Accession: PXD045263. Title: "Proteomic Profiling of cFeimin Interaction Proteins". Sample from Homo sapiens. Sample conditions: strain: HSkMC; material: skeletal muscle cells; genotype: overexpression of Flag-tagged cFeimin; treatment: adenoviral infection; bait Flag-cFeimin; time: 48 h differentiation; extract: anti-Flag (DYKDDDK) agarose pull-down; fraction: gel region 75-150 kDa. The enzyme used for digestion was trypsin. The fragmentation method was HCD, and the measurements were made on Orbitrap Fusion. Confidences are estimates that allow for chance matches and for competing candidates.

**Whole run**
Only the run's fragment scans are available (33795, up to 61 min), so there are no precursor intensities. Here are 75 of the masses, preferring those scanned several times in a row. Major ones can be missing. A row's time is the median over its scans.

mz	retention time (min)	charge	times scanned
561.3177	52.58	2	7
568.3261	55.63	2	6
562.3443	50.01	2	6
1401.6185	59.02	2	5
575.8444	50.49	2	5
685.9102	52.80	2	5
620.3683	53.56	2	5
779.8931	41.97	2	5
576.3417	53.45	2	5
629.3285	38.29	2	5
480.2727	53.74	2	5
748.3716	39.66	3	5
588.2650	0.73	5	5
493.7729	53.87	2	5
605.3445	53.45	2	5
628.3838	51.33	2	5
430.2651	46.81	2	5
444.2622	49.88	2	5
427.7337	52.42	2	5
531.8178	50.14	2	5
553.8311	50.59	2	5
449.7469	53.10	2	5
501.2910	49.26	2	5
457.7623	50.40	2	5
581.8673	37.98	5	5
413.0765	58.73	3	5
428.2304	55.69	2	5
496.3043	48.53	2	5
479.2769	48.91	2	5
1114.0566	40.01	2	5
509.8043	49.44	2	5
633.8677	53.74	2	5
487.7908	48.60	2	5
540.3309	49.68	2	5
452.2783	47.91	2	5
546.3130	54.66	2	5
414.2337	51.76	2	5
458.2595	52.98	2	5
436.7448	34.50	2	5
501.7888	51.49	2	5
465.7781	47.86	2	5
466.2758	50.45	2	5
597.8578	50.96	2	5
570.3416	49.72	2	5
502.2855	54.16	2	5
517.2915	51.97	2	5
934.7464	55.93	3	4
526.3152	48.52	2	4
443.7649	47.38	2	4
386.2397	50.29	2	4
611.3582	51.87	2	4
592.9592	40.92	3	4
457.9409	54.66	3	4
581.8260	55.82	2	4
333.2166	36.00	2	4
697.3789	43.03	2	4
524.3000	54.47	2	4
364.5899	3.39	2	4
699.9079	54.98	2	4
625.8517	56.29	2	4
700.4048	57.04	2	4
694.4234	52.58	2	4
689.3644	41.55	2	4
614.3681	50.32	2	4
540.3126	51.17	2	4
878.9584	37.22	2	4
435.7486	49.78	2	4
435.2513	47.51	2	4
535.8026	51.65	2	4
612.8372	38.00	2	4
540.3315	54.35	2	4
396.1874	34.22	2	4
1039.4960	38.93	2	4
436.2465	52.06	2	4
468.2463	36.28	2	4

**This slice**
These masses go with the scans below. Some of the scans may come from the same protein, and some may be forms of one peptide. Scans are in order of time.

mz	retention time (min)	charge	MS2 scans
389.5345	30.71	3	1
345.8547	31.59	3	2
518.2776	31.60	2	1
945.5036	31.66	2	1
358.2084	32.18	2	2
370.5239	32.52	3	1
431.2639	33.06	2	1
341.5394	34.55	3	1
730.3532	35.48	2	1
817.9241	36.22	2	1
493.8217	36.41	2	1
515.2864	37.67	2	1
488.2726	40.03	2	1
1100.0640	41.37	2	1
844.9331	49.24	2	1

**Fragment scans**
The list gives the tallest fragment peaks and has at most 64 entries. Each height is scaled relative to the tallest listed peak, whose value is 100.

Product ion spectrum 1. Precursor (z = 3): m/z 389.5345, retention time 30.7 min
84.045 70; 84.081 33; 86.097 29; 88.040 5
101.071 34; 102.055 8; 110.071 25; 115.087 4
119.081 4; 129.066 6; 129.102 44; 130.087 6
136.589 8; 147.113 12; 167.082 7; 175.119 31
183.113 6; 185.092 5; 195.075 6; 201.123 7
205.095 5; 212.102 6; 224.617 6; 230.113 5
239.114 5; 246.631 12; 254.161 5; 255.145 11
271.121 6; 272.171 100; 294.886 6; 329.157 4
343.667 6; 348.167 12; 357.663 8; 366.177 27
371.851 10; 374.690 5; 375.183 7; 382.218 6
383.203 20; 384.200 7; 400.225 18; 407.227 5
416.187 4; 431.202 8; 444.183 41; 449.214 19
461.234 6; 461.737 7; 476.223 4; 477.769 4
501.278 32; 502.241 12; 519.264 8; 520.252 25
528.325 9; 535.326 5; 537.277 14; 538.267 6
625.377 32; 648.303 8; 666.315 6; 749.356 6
Suggested sequence: EVHTAQTQPR
Estimated probability: 99%
Assignments: 175.119 = y1, 272.171 = y2, 136.589 = y2++, 400.225 = y3, 501.278 = y4, 366.177 = b3, 538.267 = b5, 666.315 = b6, 254.161 = y2-H2O, 255.145 = y2-NH3, 382.218 = y3-H2O, 383.203 = y3-NH3, 461.234 = y8-NH3++, 348.167 = b3-H2O, 449.214 = b4-H2O, 520.252 = b5-H2O, 648.303 = b6-H2O, 749.356 = b7-H2O, 375.183 = b7-H2O++, 102.055 = a1, 201.123 = a2, 212.102 = int. QT-H2O, 230.113 = int. QT, 239.114 = int. HT, 84.045 = immonium E-H2O, 101.071 = immonium Q, 110.071 = immonium H, 461.737 = y8-NH3++ 13C

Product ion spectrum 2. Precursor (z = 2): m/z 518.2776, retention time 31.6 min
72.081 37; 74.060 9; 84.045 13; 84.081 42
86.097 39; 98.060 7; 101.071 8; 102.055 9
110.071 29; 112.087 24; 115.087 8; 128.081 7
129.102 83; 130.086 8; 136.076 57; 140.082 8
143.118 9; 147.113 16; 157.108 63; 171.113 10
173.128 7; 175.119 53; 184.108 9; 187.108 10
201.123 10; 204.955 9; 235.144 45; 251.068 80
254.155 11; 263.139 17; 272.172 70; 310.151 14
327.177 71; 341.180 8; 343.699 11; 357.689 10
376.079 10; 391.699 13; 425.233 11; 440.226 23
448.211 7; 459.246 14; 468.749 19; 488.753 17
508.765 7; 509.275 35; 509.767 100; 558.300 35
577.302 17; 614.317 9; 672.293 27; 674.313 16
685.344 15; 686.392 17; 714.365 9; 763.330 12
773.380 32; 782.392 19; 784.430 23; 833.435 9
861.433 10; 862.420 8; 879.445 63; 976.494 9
Suggested sequence: RPPPEHFR
Estimated probability: 99%
Source protein: RNA-binding protein 12B (RBM12B, Q8IXT5)
Assignments: 175.119 = y1, 459.246 = y3, 685.344 = y5, 782.392 = y6, 391.699 = y6++, 879.445 = y7, 440.226 = y7++, 577.302 = b5, 714.365 = b6, 357.689 = b6++, 861.433 = b7, 157.108 = y1-H2O, 862.420 = y7-NH3, 833.435 = a7, 509.275 = parent-H2O++, 509.767 = parent-NH3++, 84.045 = immonium E-H2O, 102.055 = immonium E, 110.071 = immonium H, 112.087 = immonium R-NH3

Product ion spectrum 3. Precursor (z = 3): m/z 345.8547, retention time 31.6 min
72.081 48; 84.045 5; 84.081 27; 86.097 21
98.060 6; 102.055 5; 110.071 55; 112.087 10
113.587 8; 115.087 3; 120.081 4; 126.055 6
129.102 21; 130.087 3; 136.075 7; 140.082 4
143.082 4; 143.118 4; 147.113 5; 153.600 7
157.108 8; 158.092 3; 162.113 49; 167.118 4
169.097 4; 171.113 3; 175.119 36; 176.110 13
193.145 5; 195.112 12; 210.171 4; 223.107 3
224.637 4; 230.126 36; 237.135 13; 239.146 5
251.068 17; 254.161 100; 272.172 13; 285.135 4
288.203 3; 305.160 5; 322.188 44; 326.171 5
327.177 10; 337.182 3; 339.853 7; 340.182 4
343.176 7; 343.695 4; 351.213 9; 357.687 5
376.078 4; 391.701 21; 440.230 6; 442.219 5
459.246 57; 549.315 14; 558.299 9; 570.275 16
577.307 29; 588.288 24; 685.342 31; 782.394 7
Same neutral mass as scan 2, at another charge and at about the same time. Shared peaks include scan 2's b5, b6++, y1, y3, y5, y6, y6++ and y7++.
Suggested sequence: RPPPEHFR
Estimated probability: 99%
Source protein: RNA-binding protein 12B (RBM12B, Q8IXT5)
Assignments: 175.119 = y1, 322.188 = y2, 459.246 = y3, 230.126 = y3++, 588.288 = y4, 685.342 = y5, 343.176 = y5++, 782.394 = y6, 391.701 = y6++, 440.230 = y7++, 254.161 = b2, 351.213 = b3, 176.110 = b3++, 224.637 = b4++, 577.307 = b5, 357.687 = b6++, 157.108 = y1-H2O, 158.092 = y1-NH3, 305.160 = y2-NH3, 442.219 = y3-NH3, 570.275 = y4-H2O, 237.135 = b2-NH3, 549.315 = a5, 339.853 = parent-H2O+++, 340.182 = parent-NH3+++, 167.118 = int. PP-CO, 195.112 = int. PP, 285.135 = int. HF, 84.045 = immonium E-H2O, 102.055 = immonium E, 110.071 = immonium H, 112.087 = immonium R-NH3, 120.081 = immonium F

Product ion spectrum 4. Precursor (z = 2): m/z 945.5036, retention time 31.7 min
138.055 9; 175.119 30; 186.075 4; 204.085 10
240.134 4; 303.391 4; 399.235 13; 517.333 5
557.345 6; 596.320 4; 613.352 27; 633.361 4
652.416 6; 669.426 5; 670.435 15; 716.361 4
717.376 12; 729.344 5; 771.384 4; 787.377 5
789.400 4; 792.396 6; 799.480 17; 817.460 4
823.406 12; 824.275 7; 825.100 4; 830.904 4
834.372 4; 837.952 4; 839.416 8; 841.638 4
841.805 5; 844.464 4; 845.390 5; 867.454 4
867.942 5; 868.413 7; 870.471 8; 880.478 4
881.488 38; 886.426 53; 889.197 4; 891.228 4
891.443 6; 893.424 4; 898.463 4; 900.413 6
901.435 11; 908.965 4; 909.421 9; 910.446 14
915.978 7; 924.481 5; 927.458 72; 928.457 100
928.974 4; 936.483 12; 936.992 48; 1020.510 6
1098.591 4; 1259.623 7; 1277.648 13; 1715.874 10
Suggested sequence: VLHNAQEVEKEPGQRR
Estimated probability: 90%
Source protein: DNA ligase 3 (LIG3, P49916)
Assignments: 175.119 = y1, 613.352 = y5, 1098.591 = y9, 839.416 = y14++, 792.396 = b7, 1020.510 = b9, 1277.648 = b11, 716.361 = b13++, 1715.874 = b15, 596.320 = y5-NH3, 830.904 = y14-NH3++, 1259.623 = b11-H2O, 771.384 = b14-H2O++, 936.483 = parent-H2O++, 936.992 = parent-NH3++

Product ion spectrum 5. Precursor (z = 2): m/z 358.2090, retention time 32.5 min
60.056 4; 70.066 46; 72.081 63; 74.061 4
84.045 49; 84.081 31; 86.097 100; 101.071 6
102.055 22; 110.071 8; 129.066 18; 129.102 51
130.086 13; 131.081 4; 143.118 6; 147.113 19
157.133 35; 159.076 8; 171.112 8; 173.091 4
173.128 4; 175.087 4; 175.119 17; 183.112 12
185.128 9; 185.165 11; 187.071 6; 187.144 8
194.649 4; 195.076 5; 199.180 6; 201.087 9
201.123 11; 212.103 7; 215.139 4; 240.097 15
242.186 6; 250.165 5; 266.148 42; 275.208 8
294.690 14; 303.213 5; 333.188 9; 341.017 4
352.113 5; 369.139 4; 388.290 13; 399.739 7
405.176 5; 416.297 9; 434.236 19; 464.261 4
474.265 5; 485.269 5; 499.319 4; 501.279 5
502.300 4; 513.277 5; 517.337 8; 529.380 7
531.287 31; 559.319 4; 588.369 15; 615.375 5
Suggested sequence: TLAPSAR
Estimated probability: 20%
Not ruled out: AIPTTGR, 5%
The fragments do not clearly separate these candidates.
Source protein: Lysine-specific demethylase 5C (KDM5C, P41229), if the peptide is right
Assignments, assuming the first: 175.119 = y1, 333.188 = y3, 501.279 = y5, 215.139 = b2, 74.061 = a1, 187.144 = a2, 70.066 = immonium P, 86.097 = immonium L/I

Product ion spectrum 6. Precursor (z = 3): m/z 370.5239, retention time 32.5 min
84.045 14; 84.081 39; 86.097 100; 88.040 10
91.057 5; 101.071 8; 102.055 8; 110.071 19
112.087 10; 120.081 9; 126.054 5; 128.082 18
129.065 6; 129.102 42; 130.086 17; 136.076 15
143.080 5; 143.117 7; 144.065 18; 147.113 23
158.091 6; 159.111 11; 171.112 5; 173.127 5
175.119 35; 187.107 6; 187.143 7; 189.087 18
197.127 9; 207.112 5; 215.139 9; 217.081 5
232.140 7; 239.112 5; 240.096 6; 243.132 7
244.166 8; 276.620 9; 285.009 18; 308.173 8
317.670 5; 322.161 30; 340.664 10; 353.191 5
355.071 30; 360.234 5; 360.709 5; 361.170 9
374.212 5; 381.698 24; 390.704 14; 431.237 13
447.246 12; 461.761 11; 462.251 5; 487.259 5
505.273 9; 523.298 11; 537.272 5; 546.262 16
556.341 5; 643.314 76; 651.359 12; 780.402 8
Suggested sequence: DTIEQYKGR
Estimated probability: 99%
Source protein: Unconventional myosin-Id (MYO1D, O94832)
Assignments: 175.119 = y1, 232.140 = y2, 360.234 = y3, 523.298 = y4, 651.359 = y5, 780.402 = y6, 390.704 = y6++, 447.246 = y7++, 217.081 = b2, 158.091 = y1-NH3, 317.670 = y5-NH3++, 381.698 = y6-H2O++, 88.040 = a1, 189.087 = a2, 84.045 = immonium E-H2O, 84.081 = immonium K-NH3, 86.097 = immonium L/I, 101.071 = immonium Q, 102.055 = immonium E, 112.087 = immonium R-NH3, 136.076 = immonium Y

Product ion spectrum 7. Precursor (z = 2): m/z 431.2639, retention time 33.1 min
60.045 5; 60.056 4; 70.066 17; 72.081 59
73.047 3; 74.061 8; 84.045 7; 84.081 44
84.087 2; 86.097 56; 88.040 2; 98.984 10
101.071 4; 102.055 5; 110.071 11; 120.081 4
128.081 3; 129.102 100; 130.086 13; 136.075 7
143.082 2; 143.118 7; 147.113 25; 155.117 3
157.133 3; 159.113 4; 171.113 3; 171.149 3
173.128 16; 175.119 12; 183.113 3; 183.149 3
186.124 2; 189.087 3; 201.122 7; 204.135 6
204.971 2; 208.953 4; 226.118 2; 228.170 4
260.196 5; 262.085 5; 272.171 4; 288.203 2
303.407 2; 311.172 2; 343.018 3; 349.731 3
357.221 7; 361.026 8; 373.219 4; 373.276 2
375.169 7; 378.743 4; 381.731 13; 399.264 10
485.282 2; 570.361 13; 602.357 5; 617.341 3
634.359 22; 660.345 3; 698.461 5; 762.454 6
Suggested sequence: VKNM(ox)LLK
Estimated probability: 99%
Source protein: Unconventional myosin-Id (MYO1D, O94832)
Assignments: 147.113 = y1, 260.196 = y2, 373.276 = y3, 634.359 = y5, 762.454 = y6, 381.731 = y6++, 228.170 = b2, 129.102 = y1-H2O, 130.086 = y1-NH3, 570.361 = y5-CH4SO, 349.731 = y6-CH4SO++, 373.219 = y6-NH3++, 399.264 = parent-CH4SO++, 375.169 = int. NM(ox)L, 72.081 = immonium V, 84.081 = immonium K-NH3, 86.097 = immonium L/I

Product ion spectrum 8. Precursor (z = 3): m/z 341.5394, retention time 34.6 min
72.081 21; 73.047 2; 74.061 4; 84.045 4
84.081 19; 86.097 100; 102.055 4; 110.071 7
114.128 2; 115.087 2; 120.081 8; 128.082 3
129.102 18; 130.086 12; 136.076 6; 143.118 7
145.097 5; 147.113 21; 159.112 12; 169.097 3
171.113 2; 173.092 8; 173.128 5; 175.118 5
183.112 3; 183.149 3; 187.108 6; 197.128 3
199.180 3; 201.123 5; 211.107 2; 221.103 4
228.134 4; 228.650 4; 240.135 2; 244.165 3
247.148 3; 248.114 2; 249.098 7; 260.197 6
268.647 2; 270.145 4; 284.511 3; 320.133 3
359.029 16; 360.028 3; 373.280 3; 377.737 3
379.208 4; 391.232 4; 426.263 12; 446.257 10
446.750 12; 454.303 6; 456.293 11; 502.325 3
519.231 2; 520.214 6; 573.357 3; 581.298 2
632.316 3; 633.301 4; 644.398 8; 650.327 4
Suggested sequence: LQHAAELIK
Estimated probability: 99%
Source protein: Programmed cell death 6-interacting protein (PDCD6IP, Q8WUM4)
Assignments: 147.113 = y1, 74.061 = y1++, 260.197 = y2, 373.280 = y3, 502.325 = y4, 573.357 = y5, 644.398 = y6, 391.232 = y7++, 379.208 = b3, 650.327 = b6, 129.102 = y1-H2O, 130.086 = y1-NH3, 446.257 = y8-H2O++, 446.750 = y8-NH3++, 632.316 = b6-H2O, 633.301 = b6-NH3, 84.045 = immonium E-H2O, 84.081 = immonium K-NH3, 86.097 = immonium L/I, 102.055 = immonium E, 110.071 = immonium H

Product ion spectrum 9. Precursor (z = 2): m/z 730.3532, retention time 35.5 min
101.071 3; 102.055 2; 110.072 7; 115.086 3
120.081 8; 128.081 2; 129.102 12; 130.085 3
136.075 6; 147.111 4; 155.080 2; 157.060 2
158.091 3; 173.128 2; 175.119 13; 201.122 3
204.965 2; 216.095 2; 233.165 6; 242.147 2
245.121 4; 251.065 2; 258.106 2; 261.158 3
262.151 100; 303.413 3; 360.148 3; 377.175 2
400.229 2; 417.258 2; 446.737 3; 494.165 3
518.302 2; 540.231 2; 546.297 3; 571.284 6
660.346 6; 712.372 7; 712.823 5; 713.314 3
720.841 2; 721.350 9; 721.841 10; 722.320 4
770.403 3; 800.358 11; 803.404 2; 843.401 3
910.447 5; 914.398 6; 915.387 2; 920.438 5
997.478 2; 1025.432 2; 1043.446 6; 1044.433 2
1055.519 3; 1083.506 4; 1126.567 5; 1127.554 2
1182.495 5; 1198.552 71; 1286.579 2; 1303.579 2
Suggested sequence: FLRENPYYDSR
Estimated probability: 99%
Source protein: Clathrin heavy chain 1 (CLTC, Q00610)
Assignments: 175.119 = y1, 262.151 = y2, 377.175 = y3, 540.231 = y4, 800.358 = y6, 914.398 = y7, 1043.446 = y8, 261.158 = b2, 417.258 = b3, 546.297 = b4, 660.346 = b5, 1083.506 = b8, 1198.552 = b9, 158.091 = y1-NH3, 245.121 = y2-NH3, 360.148 = y3-NH3, 1025.432 = y8-H2O, 1182.495 = y9-NH3, 400.229 = b3-NH3, 233.165 = a2, 721.350 = parent-H2O++, 721.841 = parent-NH3++, 102.055 = immonium E, 120.081 = immonium F, 136.075 = immonium Y

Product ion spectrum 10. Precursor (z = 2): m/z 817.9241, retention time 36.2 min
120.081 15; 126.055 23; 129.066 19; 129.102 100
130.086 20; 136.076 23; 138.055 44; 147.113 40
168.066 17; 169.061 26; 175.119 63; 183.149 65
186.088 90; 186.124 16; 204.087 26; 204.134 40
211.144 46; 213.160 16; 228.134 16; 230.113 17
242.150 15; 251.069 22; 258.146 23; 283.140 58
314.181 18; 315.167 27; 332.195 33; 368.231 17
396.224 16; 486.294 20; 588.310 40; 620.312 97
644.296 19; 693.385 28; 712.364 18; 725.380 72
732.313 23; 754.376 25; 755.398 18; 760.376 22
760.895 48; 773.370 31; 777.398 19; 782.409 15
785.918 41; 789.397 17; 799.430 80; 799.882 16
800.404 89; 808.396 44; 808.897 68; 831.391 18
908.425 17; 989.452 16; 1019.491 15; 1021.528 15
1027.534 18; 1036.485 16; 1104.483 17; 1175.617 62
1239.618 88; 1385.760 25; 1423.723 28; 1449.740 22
Suggested sequence: GQPLPDHLQM(ox)AVQGK
Estimated probability: 99%
Source protein: SWI/SNF-related matrix-associated actin-dependent regulator of chromatin subfamily A member 4 (SMARCA4, P51532)
Assignments: 147.113 = y1, 204.134 = y2, 332.195 = y3, 777.398 = y7, 1027.534 = y9, 1239.618 = y11, 620.312 = y11++, 1449.740 = y13, 725.380 = y13++, 186.088 = b2, 283.140 = b3, 396.224 = b4, 129.102 = y1-H2O, 130.086 = y1-NH3, 186.124 = y2-H2O, 314.181 = y3-H2O, 315.167 = y3-NH3, 1175.617 = y11-CH4SO, 588.310 = y11-CH4SO++, 1385.760 = y13-CH4SO, 169.061 = b2-NH3, 368.231 = a4, 785.918 = parent-CH4SO++

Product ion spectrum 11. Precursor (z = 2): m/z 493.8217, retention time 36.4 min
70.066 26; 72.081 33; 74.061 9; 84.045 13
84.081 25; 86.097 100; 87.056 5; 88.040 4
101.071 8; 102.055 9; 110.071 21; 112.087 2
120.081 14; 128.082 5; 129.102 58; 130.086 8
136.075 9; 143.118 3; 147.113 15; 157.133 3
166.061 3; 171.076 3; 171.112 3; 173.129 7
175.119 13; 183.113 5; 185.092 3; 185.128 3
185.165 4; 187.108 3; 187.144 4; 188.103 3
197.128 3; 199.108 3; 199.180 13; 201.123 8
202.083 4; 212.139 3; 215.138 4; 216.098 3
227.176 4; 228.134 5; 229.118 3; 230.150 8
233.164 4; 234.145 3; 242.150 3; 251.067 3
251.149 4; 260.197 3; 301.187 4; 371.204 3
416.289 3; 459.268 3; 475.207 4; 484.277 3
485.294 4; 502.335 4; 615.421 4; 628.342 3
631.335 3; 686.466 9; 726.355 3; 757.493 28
Suggested sequence: TKAALTIIR
Estimated probability: 98%
Source protein: Unconventional myosin-Id (MYO1D, O94832)
Assignments: 175.119 = y1, 502.335 = y4, 615.421 = y5, 757.493 = y7, 230.150 = b2, 301.187 = b3, 212.139 = b2-H2O, 74.061 = a1, 84.081 = immonium K-NH3, 86.097 = immonium L/I, 112.087 = immonium R-NH3

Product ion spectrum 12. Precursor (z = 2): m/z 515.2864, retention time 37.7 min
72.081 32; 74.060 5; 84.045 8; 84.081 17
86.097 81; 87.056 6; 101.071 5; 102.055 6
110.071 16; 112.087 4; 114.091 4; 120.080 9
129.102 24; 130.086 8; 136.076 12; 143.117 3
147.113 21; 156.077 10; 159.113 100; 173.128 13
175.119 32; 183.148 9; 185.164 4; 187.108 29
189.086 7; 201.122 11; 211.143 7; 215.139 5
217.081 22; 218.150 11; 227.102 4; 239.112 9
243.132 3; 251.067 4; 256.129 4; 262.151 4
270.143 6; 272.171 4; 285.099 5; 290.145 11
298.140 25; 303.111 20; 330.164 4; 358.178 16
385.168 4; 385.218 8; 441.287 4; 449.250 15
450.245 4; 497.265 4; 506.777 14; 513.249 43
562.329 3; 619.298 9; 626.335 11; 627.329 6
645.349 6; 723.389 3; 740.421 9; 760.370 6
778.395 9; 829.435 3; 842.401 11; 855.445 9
Suggested sequence: no confident match

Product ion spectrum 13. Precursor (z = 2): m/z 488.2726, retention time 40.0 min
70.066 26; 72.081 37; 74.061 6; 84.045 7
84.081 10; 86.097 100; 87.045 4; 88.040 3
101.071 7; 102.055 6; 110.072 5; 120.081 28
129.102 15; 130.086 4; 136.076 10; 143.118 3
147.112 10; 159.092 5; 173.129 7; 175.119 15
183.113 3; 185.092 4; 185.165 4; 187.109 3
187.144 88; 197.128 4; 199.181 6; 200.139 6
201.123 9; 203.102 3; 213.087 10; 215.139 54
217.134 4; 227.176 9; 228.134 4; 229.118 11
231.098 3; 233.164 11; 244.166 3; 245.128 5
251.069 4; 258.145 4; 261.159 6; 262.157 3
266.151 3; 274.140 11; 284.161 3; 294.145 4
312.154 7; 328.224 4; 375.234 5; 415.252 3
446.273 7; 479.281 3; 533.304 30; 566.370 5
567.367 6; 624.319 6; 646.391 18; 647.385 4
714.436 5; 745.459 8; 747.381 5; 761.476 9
Suggested sequence: ETVLSALSR
Estimated probability: 85%
Source protein: Programmed cell death 6-interacting protein (PDCD6IP, Q8WUM4)
Assignments: 175.119 = y1, 375.234 = y3, 446.273 = y4, 533.304 = y5, 646.391 = y6, 745.459 = y7, 231.098 = b2, 245.128 = y2-NH3, 213.087 = b2-H2O, 312.154 = b3-H2O, 102.055 = a1, 203.102 = a2, 72.081 = immonium V, 74.061 = immonium T, 84.045 = immonium E-H2O, 86.097 = immonium L/I

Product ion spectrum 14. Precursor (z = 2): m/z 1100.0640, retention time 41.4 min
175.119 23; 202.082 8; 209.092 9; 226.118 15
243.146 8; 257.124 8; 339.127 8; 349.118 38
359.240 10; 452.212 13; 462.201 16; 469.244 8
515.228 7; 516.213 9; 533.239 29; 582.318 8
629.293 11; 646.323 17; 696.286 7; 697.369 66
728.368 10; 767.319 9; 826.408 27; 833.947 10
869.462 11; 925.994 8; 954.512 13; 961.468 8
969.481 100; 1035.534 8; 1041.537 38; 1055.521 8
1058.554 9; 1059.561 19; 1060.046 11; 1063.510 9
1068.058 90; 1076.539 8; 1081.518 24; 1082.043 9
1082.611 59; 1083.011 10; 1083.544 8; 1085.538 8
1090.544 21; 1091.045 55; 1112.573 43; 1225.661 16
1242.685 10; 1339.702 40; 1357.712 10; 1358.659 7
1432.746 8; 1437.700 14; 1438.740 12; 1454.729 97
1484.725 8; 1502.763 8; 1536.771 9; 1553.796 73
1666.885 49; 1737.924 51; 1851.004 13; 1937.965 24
Suggested sequence: NSM(ox)IALVDNLASKEPYYVR
Estimated probability: 99%
Source protein: Unconventional myosin-Id (MYO1D, O94832)
Assignments: 175.119 = y1, 697.369 = y5, 826.408 = y6, 954.512 = y7, 1041.537 = y8, 1112.573 = y9, 1225.661 = y10, 1339.702 = y11, 1454.729 = y12, 1553.796 = y13, 1666.885 = y14, 833.947 = y14++, 1737.924 = y15, 869.462 = y15++, 1851.004 = y16, 202.082 = b2, 349.118 = b3, 462.201 = b4, 533.239 = b5, 646.323 = b6, 1502.763 = b14, 1437.700 = y12-NH3, 1536.771 = y13-NH3, 469.244 = b5-CH4SO, 515.228 = b5-H2O, 516.213 = b5-NH3, 629.293 = b6-NH3, 728.368 = b7-NH3, 1068.058 = parent-CH4SO++, 1091.045 = parent-H2O++

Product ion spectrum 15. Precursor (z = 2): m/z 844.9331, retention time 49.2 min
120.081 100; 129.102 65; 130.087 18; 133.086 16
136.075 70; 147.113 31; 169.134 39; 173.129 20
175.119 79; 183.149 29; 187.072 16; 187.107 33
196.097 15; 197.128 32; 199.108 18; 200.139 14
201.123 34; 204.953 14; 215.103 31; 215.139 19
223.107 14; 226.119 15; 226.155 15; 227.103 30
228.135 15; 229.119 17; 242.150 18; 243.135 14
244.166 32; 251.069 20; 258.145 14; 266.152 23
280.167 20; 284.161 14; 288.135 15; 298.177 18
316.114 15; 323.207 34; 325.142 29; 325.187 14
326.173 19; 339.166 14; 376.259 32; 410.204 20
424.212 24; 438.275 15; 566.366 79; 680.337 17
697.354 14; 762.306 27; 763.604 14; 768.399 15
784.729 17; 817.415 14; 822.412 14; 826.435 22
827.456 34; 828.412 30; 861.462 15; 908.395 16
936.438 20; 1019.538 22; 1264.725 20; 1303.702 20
Suggested sequence: no reliable match

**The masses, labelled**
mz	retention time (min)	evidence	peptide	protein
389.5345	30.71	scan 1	EVHTAQTQPR	-
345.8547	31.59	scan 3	RPPPEHFR	RBM12B
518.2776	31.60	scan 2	RPPPEHFR	RBM12B
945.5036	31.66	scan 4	VLHNAQEVEKEPGQRR	LIG3
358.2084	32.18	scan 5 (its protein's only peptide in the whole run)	TLAPSAR (only a guess)	KDM5C, if the peptide is right (rests on one peptide)
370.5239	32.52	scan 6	DTIEQYKGR	MYO1D
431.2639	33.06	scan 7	VKNM(ox)LLK	MYO1D
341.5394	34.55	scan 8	LQHAAELIK	PDCD6IP
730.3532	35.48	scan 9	FLRENPYYDSR	CLTC
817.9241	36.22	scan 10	GQPLPDHLQM(ox)AVQGK	SMARCA4
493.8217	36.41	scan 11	TKAALTIIR	MYO1D
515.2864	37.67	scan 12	unassigned	-
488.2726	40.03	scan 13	ETVLSALSR	PDCD6IP
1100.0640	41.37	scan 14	NSM(ox)IALVDNLASKEPYYVR	MYO1D
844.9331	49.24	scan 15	unassigned	-

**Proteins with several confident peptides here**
- Scans 6, 7, 11 and 14: 4 peptides of Unconventional myosin-Id (MYO1D, O94832). These scans cover residues 61-69, 134-140, 570-588 and 721-729 of its 1006 residues.
- Scans 8 and 13: 2 peptides of Programmed cell death 6-interacting protein (PDCD6IP, Q8WUM4). These scans cover residues 165-173 and 277-285 of its 868 residues.